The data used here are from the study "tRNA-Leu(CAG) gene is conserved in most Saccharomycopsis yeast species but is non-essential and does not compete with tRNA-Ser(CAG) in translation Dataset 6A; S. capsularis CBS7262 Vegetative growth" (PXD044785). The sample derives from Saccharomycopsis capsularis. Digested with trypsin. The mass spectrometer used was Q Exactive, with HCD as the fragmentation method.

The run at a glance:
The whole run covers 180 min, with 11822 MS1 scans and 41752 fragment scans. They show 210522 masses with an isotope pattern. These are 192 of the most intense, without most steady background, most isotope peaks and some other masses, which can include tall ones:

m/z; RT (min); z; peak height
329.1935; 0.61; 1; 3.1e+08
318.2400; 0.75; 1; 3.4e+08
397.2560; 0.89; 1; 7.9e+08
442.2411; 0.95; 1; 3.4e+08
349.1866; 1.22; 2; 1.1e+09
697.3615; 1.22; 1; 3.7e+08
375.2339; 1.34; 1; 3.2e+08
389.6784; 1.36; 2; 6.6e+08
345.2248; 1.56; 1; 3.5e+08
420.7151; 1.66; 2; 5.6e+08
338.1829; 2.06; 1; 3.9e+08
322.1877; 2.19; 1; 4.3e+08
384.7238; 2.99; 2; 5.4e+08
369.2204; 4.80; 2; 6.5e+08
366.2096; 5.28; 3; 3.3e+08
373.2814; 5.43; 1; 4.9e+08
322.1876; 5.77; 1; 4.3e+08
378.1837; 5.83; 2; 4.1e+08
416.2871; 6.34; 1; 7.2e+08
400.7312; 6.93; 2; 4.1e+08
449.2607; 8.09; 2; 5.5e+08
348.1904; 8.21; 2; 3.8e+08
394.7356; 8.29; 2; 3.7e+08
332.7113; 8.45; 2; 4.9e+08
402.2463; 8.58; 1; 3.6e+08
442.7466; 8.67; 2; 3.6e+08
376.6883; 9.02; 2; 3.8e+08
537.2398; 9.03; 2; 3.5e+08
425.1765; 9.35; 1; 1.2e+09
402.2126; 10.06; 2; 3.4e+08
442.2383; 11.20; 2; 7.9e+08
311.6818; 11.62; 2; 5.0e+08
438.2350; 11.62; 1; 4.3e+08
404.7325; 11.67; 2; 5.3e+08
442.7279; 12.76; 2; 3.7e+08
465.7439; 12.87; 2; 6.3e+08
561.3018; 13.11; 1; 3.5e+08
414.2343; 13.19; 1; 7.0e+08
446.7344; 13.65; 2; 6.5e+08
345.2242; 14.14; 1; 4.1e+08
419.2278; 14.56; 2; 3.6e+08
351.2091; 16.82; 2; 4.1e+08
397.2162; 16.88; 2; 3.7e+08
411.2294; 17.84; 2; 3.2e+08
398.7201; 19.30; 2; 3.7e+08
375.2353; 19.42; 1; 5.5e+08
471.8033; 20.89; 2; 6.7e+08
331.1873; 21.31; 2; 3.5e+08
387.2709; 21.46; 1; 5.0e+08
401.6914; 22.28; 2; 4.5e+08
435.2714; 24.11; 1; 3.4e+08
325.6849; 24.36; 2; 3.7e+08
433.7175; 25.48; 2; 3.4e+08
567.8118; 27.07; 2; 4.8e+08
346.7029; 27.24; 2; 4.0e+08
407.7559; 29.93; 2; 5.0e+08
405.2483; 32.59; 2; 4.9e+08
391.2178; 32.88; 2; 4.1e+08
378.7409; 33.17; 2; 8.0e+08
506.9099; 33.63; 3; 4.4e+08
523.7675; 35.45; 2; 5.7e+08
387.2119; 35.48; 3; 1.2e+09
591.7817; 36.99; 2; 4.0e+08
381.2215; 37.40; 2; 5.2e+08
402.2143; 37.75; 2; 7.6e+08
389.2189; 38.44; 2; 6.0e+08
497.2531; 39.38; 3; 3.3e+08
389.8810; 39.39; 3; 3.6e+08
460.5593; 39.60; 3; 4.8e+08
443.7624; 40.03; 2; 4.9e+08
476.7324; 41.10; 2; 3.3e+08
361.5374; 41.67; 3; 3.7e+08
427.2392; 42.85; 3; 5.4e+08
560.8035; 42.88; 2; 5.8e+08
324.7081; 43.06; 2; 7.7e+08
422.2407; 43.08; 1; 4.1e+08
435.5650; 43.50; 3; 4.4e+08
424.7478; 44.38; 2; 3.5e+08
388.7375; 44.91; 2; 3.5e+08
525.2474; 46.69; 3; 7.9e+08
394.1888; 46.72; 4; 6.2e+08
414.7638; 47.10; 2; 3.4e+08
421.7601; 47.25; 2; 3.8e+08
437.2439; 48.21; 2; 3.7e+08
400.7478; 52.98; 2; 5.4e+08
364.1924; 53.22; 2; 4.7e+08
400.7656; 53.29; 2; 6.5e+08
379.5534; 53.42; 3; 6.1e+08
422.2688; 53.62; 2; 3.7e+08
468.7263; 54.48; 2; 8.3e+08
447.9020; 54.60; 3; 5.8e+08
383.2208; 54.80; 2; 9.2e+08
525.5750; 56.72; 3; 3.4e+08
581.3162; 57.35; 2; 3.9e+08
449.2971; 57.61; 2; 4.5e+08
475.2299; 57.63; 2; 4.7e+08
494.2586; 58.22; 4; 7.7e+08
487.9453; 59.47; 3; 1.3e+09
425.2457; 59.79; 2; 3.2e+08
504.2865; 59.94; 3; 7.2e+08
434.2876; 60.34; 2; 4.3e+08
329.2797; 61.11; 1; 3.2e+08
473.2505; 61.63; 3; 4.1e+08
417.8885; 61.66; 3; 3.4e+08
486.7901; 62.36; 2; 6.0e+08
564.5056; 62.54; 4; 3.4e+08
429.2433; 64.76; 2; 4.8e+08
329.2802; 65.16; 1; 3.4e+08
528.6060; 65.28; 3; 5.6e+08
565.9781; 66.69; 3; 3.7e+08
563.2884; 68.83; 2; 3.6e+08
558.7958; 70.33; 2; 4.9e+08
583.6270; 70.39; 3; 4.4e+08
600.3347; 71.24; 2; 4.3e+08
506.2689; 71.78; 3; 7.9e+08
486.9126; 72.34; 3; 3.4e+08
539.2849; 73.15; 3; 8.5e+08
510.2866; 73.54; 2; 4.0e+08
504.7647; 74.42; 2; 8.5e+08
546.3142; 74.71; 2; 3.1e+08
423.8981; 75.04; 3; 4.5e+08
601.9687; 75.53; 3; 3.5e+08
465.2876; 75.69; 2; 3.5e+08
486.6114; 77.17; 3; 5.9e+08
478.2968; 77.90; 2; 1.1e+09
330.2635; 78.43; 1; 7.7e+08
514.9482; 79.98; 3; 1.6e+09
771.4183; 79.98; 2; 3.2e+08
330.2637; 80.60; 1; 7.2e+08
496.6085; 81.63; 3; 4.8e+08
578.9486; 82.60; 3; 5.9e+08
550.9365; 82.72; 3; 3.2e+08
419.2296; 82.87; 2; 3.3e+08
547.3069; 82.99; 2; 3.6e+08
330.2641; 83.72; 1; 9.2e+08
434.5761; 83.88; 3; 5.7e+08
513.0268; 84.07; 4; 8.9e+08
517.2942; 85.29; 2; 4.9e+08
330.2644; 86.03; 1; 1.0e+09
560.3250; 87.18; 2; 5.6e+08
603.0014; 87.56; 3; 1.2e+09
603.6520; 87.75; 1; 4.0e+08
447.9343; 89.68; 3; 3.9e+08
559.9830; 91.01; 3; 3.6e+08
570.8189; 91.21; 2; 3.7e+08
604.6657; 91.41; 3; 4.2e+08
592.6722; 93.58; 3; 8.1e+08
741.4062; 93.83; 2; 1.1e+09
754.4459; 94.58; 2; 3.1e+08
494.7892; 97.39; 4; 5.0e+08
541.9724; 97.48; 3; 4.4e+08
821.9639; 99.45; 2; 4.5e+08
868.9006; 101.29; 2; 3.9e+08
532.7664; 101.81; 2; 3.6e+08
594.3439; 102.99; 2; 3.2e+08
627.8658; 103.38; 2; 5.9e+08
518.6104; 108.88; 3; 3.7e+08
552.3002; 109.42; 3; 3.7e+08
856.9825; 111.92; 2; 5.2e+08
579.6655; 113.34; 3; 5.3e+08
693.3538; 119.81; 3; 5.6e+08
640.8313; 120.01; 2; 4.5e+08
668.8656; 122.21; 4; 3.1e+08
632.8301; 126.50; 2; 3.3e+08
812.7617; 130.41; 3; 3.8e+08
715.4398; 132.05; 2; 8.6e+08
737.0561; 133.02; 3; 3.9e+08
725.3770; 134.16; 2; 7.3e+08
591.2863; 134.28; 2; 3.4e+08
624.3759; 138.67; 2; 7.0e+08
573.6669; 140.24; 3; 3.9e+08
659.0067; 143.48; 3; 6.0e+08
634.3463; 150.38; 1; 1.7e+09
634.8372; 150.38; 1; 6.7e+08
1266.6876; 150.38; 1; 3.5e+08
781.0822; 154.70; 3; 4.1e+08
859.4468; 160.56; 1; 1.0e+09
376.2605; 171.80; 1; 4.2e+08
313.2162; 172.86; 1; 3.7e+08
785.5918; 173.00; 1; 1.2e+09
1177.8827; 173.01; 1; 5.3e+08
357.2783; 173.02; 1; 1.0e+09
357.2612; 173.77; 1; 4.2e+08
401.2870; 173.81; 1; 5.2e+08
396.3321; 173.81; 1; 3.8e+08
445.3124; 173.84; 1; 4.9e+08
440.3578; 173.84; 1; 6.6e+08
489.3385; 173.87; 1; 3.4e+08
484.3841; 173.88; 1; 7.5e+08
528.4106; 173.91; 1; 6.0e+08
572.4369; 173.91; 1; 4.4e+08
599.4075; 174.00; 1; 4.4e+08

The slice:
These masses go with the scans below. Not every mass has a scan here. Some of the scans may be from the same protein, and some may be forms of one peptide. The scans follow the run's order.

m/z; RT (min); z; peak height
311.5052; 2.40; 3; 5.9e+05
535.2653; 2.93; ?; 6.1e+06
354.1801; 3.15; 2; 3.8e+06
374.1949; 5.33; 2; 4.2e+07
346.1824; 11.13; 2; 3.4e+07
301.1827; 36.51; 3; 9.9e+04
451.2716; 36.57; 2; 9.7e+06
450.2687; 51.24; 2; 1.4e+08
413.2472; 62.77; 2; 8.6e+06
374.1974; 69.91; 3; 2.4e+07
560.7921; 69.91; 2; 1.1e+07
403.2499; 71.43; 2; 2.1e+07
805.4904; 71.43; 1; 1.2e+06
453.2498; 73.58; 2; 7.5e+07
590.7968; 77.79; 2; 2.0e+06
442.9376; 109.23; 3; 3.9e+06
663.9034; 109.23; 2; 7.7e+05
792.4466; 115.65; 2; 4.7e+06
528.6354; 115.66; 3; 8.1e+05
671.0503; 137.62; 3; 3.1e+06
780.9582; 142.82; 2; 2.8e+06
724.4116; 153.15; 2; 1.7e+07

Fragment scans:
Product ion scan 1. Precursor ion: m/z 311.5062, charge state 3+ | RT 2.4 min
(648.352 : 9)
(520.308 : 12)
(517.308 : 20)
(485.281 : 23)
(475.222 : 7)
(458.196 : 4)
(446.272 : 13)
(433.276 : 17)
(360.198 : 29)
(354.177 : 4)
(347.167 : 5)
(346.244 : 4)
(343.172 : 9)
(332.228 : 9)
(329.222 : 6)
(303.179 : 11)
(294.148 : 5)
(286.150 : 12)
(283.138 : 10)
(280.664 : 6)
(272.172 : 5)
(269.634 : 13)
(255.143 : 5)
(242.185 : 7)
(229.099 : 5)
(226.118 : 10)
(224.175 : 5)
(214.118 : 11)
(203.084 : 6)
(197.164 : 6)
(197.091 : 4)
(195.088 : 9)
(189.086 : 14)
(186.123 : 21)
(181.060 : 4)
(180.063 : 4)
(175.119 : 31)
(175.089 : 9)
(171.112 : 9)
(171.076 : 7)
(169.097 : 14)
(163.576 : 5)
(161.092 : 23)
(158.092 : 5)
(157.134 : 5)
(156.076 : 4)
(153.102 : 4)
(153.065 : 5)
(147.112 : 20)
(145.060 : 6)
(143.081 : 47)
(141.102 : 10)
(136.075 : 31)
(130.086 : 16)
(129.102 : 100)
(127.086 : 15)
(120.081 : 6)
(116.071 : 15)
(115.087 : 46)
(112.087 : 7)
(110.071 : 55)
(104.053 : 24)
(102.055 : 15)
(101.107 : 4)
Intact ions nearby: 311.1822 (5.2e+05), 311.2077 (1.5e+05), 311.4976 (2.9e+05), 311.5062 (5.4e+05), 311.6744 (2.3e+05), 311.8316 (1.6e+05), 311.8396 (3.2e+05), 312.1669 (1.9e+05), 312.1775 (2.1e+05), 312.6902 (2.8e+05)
Peak labels: y1 +K 147.112, y2 +K[Carbamidomethyl] 332.228, y4 +GG 446.272, y5 +A 517.308, y6 +M 648.352, y7 2+ +A 360.198, b2 +AA 143.081, b3 +A 214.118, y1-H2O 129.102, y1-NH3 130.086, a2 115.087, a3 186.123, K immonium 101.107, M immonium 104.053
Top hit: AAAAMAGGK[Carbamidomethyl]K
ID confidence: 70%
Alternative assignments: another sequence or form - 30%
Protein: 40S ribosomal protein S25 (DASC09_033450, A0AAV5QNX9, Saccharomycopsis crataegensis), if the peptide is right

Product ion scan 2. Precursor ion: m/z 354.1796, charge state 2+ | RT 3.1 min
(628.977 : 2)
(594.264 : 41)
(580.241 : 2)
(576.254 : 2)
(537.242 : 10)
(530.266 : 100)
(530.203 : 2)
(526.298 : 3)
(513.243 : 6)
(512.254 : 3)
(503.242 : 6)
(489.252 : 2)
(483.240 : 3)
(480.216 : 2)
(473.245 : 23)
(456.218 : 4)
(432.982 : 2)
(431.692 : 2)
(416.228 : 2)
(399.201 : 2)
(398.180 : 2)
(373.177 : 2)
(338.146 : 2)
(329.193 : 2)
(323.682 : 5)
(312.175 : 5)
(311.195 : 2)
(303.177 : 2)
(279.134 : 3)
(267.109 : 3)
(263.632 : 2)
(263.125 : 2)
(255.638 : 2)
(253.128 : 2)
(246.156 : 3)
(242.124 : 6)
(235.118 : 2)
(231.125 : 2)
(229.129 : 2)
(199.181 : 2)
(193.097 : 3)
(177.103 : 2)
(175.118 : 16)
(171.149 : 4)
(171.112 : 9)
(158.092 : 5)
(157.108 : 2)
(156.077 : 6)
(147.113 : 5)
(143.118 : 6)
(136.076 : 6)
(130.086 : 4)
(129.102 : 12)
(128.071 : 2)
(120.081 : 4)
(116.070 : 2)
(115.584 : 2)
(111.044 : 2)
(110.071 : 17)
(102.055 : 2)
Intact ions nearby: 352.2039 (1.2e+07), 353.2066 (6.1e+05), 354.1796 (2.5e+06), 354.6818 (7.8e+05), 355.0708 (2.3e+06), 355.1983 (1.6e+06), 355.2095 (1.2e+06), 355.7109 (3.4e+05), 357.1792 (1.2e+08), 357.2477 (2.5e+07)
Peak labels: y1 +R 175.118, y2 +A 246.156, y5 +GSM[Oxidation] 537.242, y6 +G 594.264, b2 +IG 171.112, y1-H2O 157.108, y1-NH3 158.092, y2-NH3 229.129, y3-CH4SO 329.193, y5-CH4SO 473.245, y6-CH4SO 530.266, y6-H2O 576.254, a2 143.118
Top hit: IGGSM[Oxidation]AR
ID confidence: 98%
Protein: 40S ribosomal protein S25 (DASC09_033450, A0AAV5QNX9, Saccharomycopsis crataegensis)

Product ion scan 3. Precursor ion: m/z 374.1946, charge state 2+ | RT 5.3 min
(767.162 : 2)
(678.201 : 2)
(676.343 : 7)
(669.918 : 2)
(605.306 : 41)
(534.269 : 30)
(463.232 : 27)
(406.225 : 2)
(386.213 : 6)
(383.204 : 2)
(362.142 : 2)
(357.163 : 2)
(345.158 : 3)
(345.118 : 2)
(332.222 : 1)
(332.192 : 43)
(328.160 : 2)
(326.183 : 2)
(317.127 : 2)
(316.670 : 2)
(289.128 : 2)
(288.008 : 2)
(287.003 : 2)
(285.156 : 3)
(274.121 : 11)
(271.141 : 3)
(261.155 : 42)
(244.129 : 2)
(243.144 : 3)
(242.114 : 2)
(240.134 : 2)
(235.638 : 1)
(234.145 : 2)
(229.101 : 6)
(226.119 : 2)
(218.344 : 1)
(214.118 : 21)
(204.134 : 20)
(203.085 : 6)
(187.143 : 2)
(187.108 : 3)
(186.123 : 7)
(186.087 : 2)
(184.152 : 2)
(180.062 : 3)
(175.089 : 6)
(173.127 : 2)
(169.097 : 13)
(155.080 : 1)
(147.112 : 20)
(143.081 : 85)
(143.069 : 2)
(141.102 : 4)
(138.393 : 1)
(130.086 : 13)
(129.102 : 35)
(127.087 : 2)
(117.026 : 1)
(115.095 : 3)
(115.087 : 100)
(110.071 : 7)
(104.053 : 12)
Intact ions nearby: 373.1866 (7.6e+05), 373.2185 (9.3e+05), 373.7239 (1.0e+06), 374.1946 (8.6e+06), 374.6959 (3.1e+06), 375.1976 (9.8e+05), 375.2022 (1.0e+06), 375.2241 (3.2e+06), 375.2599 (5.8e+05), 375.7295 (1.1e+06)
Peak labels: y1 +K 147.112, y2 +G 204.134, y3 +G 261.155, y4 +A 332.192, y5 +M 463.232, y6 +A 534.269, y7 +A 605.306, y8 +A 676.343, b2 +AA 143.081, b3 +A 214.118, b4 +A 285.156, y1-H2O 129.102, y1-NH3 130.086, y2-NH3 187.108, y3-H2O 243.144, y3-NH3 244.129, a2 115.087, a3 186.123, internal-AM-CO 175.089, internal-AGG 186.087, internal-AM 203.085, internal-AAM 274.121, internal-MAGG 317.127, internal-AAAM 345.158, M immonium 104.053
Top hit: AAAAMAGGK
ID confidence: 99%
Protein: 40S ribosomal protein S25 (DASC09_033450, A0AAV5QNX9, Saccharomycopsis crataegensis)

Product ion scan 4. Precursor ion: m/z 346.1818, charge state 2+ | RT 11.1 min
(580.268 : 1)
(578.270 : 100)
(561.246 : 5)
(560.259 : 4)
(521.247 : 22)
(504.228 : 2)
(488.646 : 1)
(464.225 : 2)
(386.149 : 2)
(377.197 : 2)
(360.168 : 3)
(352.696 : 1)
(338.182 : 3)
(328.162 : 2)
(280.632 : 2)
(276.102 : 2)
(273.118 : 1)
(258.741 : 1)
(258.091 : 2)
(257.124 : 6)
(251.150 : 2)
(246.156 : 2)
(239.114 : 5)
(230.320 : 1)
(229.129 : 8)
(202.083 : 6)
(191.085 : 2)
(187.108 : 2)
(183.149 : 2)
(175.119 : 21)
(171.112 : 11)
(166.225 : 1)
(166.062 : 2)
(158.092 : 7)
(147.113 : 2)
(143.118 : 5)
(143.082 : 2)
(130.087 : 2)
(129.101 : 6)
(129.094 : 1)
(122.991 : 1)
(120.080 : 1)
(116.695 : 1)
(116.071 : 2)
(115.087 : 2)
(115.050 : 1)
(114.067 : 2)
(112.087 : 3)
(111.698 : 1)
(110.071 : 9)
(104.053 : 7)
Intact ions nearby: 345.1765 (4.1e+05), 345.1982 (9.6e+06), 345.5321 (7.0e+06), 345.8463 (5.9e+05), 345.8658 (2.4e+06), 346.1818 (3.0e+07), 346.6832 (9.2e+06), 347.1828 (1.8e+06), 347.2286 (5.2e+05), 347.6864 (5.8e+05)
Against scan 2, the neutral mass is about 16.00 Da lighter. Recurring here: that scan's b2, y1 and y2. Moved by the same mass: that scan's y5 to 521.247, y6 to 578.270.
Peak labels: y1 +R 175.119, y2 +A 246.156, y3 +M 377.197, y4 +S 464.225, y5 +G 521.247, y6 +G 578.270, b2 +IG 171.112, y1-NH3 158.092, y2-NH3 229.129, y3-NH3 360.168, y5-NH3 504.228, y6-H2O 560.259, y6-NH3 561.246, y6-H2O 2+ 280.632, a2 143.118, internal-GG 115.050, internal-GGS 202.083, internal-GSM-H2O 258.091, internal-GSM 276.102, M immonium 104.053, R-NH3 immonium 112.087
Top hit: IGGSMAR
ID confidence: 99%
Protein: 40S ribosomal protein S25 (DASC09_033450, A0AAV5QNX9, Saccharomycopsis crataegensis)

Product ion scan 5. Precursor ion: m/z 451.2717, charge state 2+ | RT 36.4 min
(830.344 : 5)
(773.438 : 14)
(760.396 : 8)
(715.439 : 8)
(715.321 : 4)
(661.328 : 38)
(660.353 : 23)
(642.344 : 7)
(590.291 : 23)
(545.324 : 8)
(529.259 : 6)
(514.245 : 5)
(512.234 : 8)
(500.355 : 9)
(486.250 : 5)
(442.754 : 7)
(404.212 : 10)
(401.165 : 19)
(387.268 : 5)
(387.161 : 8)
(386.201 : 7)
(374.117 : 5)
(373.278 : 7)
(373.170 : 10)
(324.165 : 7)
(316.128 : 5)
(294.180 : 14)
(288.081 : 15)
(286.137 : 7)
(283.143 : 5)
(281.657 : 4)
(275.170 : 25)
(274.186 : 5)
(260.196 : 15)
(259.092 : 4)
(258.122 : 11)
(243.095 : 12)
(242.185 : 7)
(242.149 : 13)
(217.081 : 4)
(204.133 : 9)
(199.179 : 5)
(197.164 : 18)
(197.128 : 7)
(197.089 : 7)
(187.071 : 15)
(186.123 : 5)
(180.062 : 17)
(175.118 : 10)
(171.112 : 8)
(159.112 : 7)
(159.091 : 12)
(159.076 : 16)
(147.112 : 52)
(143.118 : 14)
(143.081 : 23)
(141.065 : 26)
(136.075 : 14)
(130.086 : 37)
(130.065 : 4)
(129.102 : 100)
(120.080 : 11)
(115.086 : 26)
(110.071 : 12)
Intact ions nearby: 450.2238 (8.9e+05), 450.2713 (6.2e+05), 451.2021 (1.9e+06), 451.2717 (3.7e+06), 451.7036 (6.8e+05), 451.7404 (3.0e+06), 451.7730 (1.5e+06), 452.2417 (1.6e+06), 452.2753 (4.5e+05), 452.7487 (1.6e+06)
Peak labels: y1 +K 147.112, y2 +L 260.196, y3 +L 373.278, y5 +GD 545.324, y6 +D 660.353, y7 +I 773.438, b2 +KI 242.185, b5 +DGD 529.259, b6 +L 642.344, y1-H2O 129.102, y1-NH3 130.086, b5-NH3 512.234, prec-NH3 2+ 442.754, internal-IDG 286.137, internal-DGD 288.081, internal-IDGD 401.165
Top hit: KIDGDLLK
ID confidence: 99%
Protein: Fatty acid synthase subunit beta (DASC09_062620, A0AAV5QXV4, Saccharomycopsis crataegensis)

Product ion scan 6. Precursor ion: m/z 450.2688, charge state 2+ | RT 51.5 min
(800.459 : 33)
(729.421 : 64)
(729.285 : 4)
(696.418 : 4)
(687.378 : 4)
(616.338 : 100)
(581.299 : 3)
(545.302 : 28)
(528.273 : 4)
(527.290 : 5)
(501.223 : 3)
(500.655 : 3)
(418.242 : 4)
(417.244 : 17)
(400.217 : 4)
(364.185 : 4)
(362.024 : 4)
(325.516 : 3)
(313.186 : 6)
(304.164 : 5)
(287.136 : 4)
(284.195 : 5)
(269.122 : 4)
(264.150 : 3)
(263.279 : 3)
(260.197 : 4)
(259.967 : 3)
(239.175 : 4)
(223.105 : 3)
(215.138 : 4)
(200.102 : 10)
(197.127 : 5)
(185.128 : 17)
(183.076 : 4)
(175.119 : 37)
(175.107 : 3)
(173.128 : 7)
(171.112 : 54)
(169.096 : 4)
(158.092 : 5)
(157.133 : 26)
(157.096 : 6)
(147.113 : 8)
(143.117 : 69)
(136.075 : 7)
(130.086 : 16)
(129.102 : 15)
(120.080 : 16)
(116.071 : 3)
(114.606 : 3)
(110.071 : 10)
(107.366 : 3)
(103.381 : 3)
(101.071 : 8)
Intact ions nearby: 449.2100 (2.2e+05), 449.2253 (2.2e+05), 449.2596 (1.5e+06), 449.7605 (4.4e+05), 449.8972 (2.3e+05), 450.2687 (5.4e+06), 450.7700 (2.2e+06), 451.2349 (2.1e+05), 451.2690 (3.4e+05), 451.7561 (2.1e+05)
Peak labels: y1 +R 175.119, y3 +LE 417.244, y4 +Q 545.302, y5 +A 616.338, y6 +I 729.421, y7 +A 800.459, b2 +VA 171.112, b3 +I 284.195, y1-NH3 158.092, y2-NH3 287.136, y3-NH3 400.217, y4-H2O 527.290, y4-NH3 528.273, y4-H2O 2+ 264.150, a2 143.117, internal-AI-CO 157.133, internal-AI 185.128, internal-AQ 200.102, internal-IAQ 313.186, Q immonium 101.071
Top hit: VAIAQLER
ID confidence: 99%
Protein: 40S ribosomal protein S25 (DASC09_033450, A0AAV5QNX9, Saccharomycopsis crataegensis)

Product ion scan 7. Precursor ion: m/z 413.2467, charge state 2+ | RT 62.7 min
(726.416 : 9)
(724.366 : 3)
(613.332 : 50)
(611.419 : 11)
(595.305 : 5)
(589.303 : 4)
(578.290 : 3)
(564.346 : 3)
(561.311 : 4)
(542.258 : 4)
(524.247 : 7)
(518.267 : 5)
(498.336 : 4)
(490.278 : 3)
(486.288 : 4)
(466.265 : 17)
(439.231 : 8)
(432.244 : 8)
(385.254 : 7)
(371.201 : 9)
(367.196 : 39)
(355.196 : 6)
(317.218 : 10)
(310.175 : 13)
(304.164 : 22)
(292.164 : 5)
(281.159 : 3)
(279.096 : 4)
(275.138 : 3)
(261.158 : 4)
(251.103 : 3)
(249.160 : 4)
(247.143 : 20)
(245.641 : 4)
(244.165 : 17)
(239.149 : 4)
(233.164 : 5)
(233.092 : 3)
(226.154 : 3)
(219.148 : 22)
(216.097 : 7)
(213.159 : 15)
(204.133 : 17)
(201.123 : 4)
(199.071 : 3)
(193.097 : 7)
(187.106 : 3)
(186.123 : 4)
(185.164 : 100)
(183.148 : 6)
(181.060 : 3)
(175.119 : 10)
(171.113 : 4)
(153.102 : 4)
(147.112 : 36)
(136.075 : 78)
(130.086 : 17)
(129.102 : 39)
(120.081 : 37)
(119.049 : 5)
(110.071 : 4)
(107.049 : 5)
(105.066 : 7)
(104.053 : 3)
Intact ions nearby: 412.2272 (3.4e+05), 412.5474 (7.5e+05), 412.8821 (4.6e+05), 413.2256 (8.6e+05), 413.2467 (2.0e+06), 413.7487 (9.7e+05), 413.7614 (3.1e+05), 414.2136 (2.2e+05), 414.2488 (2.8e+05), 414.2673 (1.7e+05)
Peak labels: y1 +K 147.112, y2 +Y 310.175, y3 +G 367.196, y4 +V 466.265, y5 +F 613.332, y6 +I 726.416, b2 +VI 213.159, y1-H2O 129.102, y1-NH3 130.086, y2-H2O 292.164, y6-NH3 2+ 355.196, a2 185.164, internal-FV-CO 219.148, internal-IF-CO 233.164, internal-FV 247.143, internal-IF 261.158, internal-FVG 304.164, F immonium 120.081, Y immonium 136.075
Top hit: VIFVGYK
ID confidence: 95%
Protein: DNA-directed RNA polymerase II core subunit (DASC09_025870, A0AAV5QKE4, Saccharomycopsis crataegensis)

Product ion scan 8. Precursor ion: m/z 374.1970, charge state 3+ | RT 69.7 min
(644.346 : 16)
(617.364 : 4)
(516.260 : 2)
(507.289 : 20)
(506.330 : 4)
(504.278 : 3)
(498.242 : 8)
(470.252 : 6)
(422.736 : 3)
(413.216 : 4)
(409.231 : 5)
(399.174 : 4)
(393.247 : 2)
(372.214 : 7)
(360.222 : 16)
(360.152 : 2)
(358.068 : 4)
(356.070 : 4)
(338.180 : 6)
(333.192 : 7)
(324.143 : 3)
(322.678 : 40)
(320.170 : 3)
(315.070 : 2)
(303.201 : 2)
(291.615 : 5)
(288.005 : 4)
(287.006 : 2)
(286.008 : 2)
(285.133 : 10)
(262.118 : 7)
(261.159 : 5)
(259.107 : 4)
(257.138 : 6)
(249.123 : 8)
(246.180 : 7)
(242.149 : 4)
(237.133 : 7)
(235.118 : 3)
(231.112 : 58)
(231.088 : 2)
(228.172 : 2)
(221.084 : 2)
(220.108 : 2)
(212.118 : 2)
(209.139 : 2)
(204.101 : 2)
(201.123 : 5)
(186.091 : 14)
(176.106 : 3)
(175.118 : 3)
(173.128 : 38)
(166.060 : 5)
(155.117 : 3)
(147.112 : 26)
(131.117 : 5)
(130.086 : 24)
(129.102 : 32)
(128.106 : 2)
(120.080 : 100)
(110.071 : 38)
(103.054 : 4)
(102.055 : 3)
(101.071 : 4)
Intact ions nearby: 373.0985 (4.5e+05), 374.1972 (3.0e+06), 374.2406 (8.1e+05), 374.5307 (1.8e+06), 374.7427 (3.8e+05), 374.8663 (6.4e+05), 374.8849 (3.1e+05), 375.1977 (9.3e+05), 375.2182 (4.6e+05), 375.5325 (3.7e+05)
Peak labels: y1 +K 147.112, y2 +V 246.180, y3 +G 303.201, y4 +G 360.222, y5 +F 507.289, y6 +H 644.346, y6 2+ 322.678, y7 2+ +V 372.214, y8 2+ +T 422.736, y1-H2O 129.102, y1-NH3 130.086, y2-H2O 228.172, b2-H2O 259.107, b3-H2O 360.152, a1 102.055, a2 249.123, internal-TV-CO 173.128, internal-TV 201.123, internal-VH-CO 209.139, internal-VH 237.133, internal-HF-CO 257.138, internal-FGG 262.118, internal-HF 285.133, internal-TVH-H2O 320.170, internal-TVH 338.180, internal-HFGG 399.174, H immonium 110.071, F immonium 120.080
Top hit: EFTVHFGGVK
ID confidence: 99%
Protein: Fatty acid synthase subunit beta (DASC09_062620, A0AAV5QXV4, Saccharomycopsis crataegensis)

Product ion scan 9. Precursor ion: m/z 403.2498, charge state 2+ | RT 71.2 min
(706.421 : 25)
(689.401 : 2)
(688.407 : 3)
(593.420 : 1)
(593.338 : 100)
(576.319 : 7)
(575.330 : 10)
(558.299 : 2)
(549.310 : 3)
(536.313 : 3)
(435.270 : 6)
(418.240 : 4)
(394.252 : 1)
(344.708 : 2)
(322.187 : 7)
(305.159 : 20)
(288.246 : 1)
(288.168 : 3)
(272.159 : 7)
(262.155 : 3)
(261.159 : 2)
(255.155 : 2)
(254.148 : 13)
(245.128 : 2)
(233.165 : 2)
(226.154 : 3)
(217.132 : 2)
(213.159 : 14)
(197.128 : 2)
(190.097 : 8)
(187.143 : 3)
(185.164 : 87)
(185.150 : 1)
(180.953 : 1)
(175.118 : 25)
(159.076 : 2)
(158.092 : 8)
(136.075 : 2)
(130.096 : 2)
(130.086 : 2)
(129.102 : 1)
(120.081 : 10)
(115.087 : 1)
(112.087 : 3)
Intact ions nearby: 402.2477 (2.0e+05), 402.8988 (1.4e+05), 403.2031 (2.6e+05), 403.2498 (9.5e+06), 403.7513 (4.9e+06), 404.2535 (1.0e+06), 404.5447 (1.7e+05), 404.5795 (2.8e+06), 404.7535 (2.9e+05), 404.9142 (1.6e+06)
Peak labels: y1 +R 175.118, y2 +F 322.187, y3 +I 435.270, y4 +T 536.313, y5 +G 593.338, y6 +L 706.421, b2 +VL 213.159, y1-NH3 158.092, y2-NH3 305.159, y3-NH3 418.240, y5-H2O 575.330, y5-H2O 2+ 288.168, y6-H2O 688.407, y6-NH3 689.401, y6-H2O 2+ 344.708, a2 185.164, internal-GT 159.076, internal-IF-CO 233.165, internal-LGT-H2O 254.148, internal-IF 261.159, internal-LGT 272.159, R-NH3 immonium 112.087, F immonium 120.081
Top hit: VLGTIFR
ID confidence: 99%
Protein: Fatty acid synthase subunit beta (DASC09_062620, A0AAV5QXV4, Saccharomycopsis crataegensis)

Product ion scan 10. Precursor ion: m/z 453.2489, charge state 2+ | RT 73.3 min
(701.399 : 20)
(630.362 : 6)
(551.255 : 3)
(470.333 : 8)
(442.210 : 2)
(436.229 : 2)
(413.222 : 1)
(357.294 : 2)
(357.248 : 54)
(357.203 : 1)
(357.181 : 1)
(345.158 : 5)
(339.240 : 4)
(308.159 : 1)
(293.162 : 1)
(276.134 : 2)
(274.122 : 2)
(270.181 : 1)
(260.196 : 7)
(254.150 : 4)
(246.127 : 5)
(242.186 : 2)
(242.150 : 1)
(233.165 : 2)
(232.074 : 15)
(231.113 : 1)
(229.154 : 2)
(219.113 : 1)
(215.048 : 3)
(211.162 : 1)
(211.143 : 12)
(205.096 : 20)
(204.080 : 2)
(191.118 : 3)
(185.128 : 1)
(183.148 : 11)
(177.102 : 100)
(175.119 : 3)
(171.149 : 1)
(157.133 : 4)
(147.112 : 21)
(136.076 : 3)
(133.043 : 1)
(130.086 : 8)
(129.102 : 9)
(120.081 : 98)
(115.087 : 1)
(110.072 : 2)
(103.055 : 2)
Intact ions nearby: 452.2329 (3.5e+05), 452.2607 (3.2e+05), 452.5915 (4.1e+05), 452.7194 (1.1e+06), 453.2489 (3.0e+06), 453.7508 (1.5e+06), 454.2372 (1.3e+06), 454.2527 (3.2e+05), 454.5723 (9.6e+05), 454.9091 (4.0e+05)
Peak labels: y1 +K 147.112, y2 +L 260.196, y3 +P 357.248, y4 +I 470.333, y5 +C[Carbamidomethyl] 630.362, y6 +A 701.399, b2 +GF 205.096, b3 +A 276.134, y1-H2O 129.102, y1-NH3 130.086, y2-H2O 242.186, y3-H2O 339.240, a2 177.102, internal-IP-CO 183.148, internal-FA-CO 191.118, internal-AC[Carbamidomethyl]-CO 204.080, internal-IP 211.143, internal-FA 219.113, internal-AC[Carbamidomethyl] 232.074, internal-C[Carbamidomethyl]I-CO 246.127, internal-C[Carbamidomethyl]I 274.122, internal-AC[Carbamidomethyl]I 345.158, internal-AC[Carbamidomethyl]IP 442.210, F immonium 120.081, C(cam) immonium 133.043
Top hit: GFAC[Carbamidomethyl]IPLK
ID confidence: 99%
Protein: Fatty acid synthase subunit beta (DASC09_062620, A0AAV5QXV4, Saccharomycopsis crataegensis)

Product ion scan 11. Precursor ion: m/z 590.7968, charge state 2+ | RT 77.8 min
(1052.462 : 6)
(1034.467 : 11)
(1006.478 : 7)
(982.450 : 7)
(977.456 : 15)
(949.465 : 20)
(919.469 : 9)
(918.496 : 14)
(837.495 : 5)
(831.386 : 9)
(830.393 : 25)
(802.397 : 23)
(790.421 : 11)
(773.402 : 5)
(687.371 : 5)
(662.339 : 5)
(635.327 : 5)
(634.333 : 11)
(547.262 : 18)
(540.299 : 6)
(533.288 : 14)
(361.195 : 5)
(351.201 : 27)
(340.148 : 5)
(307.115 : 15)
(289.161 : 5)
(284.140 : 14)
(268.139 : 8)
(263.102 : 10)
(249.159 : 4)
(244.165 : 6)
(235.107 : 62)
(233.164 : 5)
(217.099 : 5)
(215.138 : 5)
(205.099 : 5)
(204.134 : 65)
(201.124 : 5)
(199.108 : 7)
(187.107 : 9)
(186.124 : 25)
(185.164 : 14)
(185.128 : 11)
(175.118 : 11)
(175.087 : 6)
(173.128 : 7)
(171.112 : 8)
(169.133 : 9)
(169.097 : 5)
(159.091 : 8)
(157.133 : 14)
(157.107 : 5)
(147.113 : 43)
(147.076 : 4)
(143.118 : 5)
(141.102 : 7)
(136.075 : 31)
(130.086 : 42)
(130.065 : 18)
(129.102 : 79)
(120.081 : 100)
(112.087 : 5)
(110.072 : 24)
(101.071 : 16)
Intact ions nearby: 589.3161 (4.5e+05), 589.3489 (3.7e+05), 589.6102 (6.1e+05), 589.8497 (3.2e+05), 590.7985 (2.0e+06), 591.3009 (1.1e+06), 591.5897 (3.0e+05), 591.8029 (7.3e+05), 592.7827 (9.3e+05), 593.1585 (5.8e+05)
Peak labels: y1 +K 147.113, y2 +G 204.134, y3 +F 351.201, y5 +PW 634.333, y7 +QR 918.496, y8 2+ +F 533.288, b2 +DF 263.102, b4 +QR 547.262, b6 +PW 830.393, b7 +F 977.456, y1-H2O 129.102, y1-NH3 130.086, y2-H2O 186.124, y2-NH3 187.107, y6-NH3 773.402, a2 235.107, a6 802.397, a7 949.465, internal-PW 284.140, Q immonium 101.071, R-NH3 immonium 112.087, F immonium 120.081, W immonium 159.091
Top hit: DFQRPWFGK
ID confidence: 99%
Protein: Fatty acid synthase subunit beta (DASC09_062620, A0AAV5QXV4, Saccharomycopsis crataegensis)

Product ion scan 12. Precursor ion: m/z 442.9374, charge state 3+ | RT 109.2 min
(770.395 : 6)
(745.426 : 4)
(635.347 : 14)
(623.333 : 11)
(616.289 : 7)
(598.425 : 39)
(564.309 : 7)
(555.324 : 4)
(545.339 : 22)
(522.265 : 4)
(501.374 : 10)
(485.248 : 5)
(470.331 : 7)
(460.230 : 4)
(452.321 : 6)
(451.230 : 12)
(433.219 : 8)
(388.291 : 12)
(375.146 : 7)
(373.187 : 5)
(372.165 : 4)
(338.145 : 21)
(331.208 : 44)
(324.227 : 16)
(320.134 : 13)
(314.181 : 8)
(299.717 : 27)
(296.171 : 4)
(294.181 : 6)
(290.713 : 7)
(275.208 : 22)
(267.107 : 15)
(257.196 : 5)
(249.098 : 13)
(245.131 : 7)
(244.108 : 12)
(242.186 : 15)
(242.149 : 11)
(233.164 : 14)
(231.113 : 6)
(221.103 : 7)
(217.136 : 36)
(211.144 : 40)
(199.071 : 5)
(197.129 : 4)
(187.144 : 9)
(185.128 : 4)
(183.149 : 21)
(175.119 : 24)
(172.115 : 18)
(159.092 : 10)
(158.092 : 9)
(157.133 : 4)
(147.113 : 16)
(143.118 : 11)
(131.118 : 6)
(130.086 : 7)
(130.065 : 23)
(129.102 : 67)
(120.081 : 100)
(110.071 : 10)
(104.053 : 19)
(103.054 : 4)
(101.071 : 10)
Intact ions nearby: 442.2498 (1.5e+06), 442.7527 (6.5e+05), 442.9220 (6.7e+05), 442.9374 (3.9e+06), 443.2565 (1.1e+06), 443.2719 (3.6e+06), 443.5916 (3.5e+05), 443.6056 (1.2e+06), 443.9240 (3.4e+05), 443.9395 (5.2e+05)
Peak labels: y1 +K 147.113, y2 +K 275.208, y3 +I 388.291, y4 +L 501.374, y5 +P 598.425, y5 2+ 299.717, b2 +ML 245.131, b3 +Q 373.187, b5 +WG 616.289, y1-H2O 129.102, y1-NH3 130.086, y2-H2O 257.196, a2 217.136, internal-IPL 324.227, internal-QWG 372.165, internal-PLIK 452.321, internal-LQWG 485.248, Q immonium 101.071, M immonium 104.053, W immonium 159.092
Top hit: MLQWGIPLIKK
ID confidence: 99%
Protein: Fatty acid synthase subunit beta (DASC09_062620, A0AAV5QXV4, Saccharomycopsis crataegensis)

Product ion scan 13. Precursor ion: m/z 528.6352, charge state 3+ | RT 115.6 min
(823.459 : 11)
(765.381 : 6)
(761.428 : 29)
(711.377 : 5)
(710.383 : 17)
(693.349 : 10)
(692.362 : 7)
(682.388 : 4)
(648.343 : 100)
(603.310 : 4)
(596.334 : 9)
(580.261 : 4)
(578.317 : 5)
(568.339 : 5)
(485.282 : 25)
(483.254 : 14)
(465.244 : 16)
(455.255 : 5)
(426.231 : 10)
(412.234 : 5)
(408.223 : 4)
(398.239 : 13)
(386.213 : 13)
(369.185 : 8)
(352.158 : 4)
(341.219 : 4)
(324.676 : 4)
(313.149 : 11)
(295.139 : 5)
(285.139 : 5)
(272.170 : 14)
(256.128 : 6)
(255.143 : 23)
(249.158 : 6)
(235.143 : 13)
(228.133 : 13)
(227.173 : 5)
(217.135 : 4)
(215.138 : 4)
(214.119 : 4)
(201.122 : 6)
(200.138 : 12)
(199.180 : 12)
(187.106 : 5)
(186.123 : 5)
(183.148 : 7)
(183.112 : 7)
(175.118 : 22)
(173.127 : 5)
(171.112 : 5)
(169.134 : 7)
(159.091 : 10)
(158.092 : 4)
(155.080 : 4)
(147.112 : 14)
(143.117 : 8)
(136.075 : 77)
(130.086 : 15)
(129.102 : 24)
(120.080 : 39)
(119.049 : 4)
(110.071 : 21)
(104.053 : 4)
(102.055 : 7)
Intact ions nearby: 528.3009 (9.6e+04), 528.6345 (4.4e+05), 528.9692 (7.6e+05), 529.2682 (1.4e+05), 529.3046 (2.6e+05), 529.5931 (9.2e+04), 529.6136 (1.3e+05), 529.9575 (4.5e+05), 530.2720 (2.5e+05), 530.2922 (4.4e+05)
Peak labels: y1 +R 175.118, y2 +P 272.170, y3 +N 386.213, y4 +V 485.282, y5 +Y 648.343, y5 2+ 324.676, y6 +I 761.428, b2 +PG 155.080, b3 +T 256.128, b4 +G 313.149, b5 +I 426.231, b6 +G 483.254, b7 +I 596.334, b8 +N 710.383, b9 +L 823.459, y1-NH3 158.092, y2-NH3 255.143, y3-NH3 369.185, b4-H2O 295.139, b5-H2O 408.223, b6-H2O 465.244, b8-H2O 692.362, b8-NH3 693.349, a3 228.133, a5 398.239, a7 568.339, a8 682.388, internal-GI-CO 143.117, internal-GI 171.112, internal-VN-CO 186.123, internal-LI-CO 199.180, internal-VN 214.119, internal-LI 227.173, internal-INL 341.219, Y immonium 136.075
Top hit: PGTGIGINLIYVNPR
ID confidence: 99%
Protein: Fatty acid synthase subunit beta (DASC09_062620, A0AAV5QXV4, Saccharomycopsis crataegensis)

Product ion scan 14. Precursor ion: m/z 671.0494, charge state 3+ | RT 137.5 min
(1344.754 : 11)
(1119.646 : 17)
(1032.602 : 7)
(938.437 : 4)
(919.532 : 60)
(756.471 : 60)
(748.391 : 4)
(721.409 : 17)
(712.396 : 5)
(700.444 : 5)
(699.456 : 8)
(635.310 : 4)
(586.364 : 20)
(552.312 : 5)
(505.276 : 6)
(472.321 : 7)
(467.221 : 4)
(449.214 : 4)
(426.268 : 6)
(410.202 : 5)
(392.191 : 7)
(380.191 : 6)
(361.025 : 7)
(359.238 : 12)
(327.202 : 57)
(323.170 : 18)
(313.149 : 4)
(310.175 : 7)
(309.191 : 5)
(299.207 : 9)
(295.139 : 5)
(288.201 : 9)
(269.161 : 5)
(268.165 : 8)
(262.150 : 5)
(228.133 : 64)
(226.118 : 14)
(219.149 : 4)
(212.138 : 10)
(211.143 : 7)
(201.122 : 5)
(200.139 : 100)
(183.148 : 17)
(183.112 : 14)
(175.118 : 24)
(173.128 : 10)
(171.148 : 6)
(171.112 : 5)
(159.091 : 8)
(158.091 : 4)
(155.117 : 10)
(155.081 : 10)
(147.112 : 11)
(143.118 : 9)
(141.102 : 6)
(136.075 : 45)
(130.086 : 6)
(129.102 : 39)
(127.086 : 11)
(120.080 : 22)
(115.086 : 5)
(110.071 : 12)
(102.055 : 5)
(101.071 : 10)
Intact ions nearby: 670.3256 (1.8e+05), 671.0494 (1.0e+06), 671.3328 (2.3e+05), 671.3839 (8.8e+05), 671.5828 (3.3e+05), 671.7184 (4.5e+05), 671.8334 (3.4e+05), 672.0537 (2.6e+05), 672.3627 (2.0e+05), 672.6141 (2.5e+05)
Peak labels: y1 +R 175.118, y2 +L 288.201, y3 +A 359.238, y4 +L 472.321, y5 +N 586.364, y7 +GL 756.471, y8 +Y 919.532, y10 +SL 1119.646, y12 +PQ 1344.754, y13 2+ +P 721.409, b2 +NL 228.133, b3 +V 327.202, b4 +V 426.268, y1-NH3 158.091, y13-H2O 2+ 712.396, b3-H2O 309.191, b3-NH3 310.175, b6-H2O 552.312, a2 200.139, a3 299.207, internal-GP-CO 127.086, internal-GL-CO 143.118, internal-GP 155.081, internal-GL 171.112, internal-SL-CO 173.128, internal-SL-H2O 183.112, internal-SL 201.122, internal-PQ 226.118, internal-PQS-H2O 295.139, internal-PQS 313.149, internal-PPQ 323.170, internal-GPPQ 380.191, internal-PPQS 410.202, Q immonium 101.071, Y immonium 136.075
Top hit: NLVVSGPPQSLYGLNLALR
ID confidence: 99%
Protein: Fatty acid synthase subunit beta (DASC09_062620, A0AAV5QXV4, Saccharomycopsis crataegensis)

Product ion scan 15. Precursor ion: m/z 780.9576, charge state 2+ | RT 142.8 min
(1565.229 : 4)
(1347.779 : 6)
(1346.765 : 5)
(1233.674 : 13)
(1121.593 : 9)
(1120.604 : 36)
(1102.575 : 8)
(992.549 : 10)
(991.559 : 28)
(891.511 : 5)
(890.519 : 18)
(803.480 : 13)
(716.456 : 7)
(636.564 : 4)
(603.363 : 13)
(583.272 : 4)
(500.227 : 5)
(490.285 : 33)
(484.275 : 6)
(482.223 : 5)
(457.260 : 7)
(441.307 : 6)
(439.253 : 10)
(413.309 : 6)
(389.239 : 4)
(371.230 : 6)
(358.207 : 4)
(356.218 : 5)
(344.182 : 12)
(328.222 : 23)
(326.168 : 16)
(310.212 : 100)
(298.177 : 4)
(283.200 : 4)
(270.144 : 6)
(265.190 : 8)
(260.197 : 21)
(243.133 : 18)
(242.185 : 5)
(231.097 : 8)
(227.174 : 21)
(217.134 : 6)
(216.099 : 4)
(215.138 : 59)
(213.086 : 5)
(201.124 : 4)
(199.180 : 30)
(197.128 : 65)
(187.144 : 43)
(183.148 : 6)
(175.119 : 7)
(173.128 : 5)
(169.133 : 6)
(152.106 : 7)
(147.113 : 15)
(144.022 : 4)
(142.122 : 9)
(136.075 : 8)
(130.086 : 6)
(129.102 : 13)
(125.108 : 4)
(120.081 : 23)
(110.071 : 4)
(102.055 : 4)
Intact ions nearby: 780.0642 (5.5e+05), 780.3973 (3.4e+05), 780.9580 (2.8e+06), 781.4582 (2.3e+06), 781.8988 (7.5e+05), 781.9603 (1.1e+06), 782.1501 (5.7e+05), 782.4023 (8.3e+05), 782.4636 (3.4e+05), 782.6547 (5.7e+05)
Peak labels: y1 +K 147.113, y2 +L 260.197, y4 +SE[Methyl] 490.285, y5 +I 603.363, y6 +L 716.456, y7 +S 803.480, y8 +S 890.519, y9 +T 991.559, y10 +E 1120.604, y11 +L 1233.674, y12 +L 1346.765, b2 +LT 215.138, b3 +L 328.222, b4 +L 441.307, y1-H2O 129.102, y1-NH3 130.086, y2-H2O 242.185, b2-H2O 197.128, b3-H2O 310.212, a2 187.144, a4 413.309, internal-SL-CO 173.128, internal-LL-CO 199.180, internal-SL 201.124, internal-ET-H2O 213.086, internal-LL 227.174, internal-ET 231.097, internal-LE 243.133, internal-LET-H2O 326.168, internal-LET 344.182, internal-LLE 356.218, E immonium 102.055, y12 isotope 1347.779
Top hit: LTLLETSSLISE[Methyl]LK
ID confidence: 35%
Alternative assignments: another sequence or form - 65%
Protein: Mitochondrial nucleoid protein (DASC09_000580, A0AAV5QD75, Saccharomycopsis crataegensis), if the peptide is right

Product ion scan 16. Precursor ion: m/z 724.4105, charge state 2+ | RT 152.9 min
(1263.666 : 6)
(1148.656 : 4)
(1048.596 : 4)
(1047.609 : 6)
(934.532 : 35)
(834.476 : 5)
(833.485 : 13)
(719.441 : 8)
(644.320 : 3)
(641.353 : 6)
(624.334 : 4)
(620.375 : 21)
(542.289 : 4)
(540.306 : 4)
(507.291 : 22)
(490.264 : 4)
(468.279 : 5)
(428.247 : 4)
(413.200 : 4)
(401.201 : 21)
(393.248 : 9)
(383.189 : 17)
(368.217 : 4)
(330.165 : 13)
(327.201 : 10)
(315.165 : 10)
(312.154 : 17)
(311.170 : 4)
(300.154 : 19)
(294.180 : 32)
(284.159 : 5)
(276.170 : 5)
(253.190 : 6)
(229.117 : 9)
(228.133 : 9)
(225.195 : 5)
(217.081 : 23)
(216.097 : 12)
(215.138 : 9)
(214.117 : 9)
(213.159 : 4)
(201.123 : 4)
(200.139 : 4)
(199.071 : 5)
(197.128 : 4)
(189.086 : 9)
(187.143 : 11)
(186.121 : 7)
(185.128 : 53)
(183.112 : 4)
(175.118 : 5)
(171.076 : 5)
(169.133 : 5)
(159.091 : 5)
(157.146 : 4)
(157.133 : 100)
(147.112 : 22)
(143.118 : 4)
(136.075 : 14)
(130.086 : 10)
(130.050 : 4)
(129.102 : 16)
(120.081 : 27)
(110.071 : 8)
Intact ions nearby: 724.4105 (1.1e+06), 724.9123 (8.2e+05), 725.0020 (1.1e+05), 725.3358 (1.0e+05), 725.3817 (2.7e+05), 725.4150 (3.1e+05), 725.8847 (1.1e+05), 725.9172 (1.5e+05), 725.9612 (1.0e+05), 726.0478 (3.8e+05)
Peak labels: -
Top hit: unknown

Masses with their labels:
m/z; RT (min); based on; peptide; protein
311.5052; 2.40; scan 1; AAAAMAGGK[Carbamidomethyl]K (uncertain); 40S ribosomal protein S25 (A0AAV5QNX9), if the peptide is right
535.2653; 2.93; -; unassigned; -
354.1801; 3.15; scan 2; IGGSM[Oxidation]AR; 40S ribosomal protein S25 (A0AAV5QNX9)
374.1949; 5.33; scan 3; AAAAMAGGK; 40S ribosomal protein S25 (A0AAV5QNX9)
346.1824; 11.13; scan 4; IGGSMAR; 40S ribosomal protein S25 (A0AAV5QNX9)
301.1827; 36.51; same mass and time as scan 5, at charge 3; KIDGDLLK; Fatty acid synthase subunit beta (A0AAV5QXV4)
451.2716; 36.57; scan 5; KIDGDLLK; Fatty acid synthase subunit beta (A0AAV5QXV4)
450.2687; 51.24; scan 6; VAIAQLER; 40S ribosomal protein S25 (A0AAV5QNX9)
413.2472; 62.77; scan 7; VIFVGYK; DNA-directed RNA polymerase II core subunit (A0AAV5QKE4)
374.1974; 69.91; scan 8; EFTVHFGGVK; Fatty acid synthase subunit beta (A0AAV5QXV4)
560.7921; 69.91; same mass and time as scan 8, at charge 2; EFTVHFGGVK; Fatty acid synthase subunit beta (A0AAV5QXV4)
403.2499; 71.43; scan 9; VLGTIFR; Fatty acid synthase subunit beta (A0AAV5QXV4)
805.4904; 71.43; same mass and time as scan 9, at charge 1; VLGTIFR; Fatty acid synthase subunit beta (A0AAV5QXV4)
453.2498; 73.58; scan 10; GFAC[Carbamidomethyl]IPLK; Fatty acid synthase subunit beta (A0AAV5QXV4)
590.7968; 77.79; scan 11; DFQRPWFGK; Fatty acid synthase subunit beta (A0AAV5QXV4)
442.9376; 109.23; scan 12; MLQWGIPLIKK; Fatty acid synthase subunit beta (A0AAV5QXV4)
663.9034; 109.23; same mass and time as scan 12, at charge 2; MLQWGIPLIKK; Fatty acid synthase subunit beta (A0AAV5QXV4)
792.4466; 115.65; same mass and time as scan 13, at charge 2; PGTGIGINLIYVNPR; Fatty acid synthase subunit beta (A0AAV5QXV4)
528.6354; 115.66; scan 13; PGTGIGINLIYVNPR; Fatty acid synthase subunit beta (A0AAV5QXV4)
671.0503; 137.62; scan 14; NLVVSGPPQSLYGLNLALR; Fatty acid synthase subunit beta (A0AAV5QXV4)
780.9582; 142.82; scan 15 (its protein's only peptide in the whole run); LTLLETSSLISE[Methyl]LK (only a guess); Mitochondrial nucleoid protein (A0AAV5QD75), if the peptide is right (rests on one peptide)
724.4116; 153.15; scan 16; unassigned; -

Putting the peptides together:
- Scans 2, 3, 4 and 6: 3 peptides of 40S ribosomal protein S25 (DASC09_033450, A0AAV5QNX9, Saccharomycopsis crataegensis). These scans cover residues 16-24 and 74-88 of its 110 residues. Scan 1 may belong here too.
- Scans 5, 8, 9, 10, 11, 12, 13 and 14: 8 peptides of Fatty acid synthase subunit beta (DASC09_062620, A0AAV5QXV4, Saccharomycopsis crataegensis). These scans cover residues 376-394, 645-670, 900-908, 1349-1356, 1399-1405, 1734-1743 and 1982-1989 of its 2069 residues.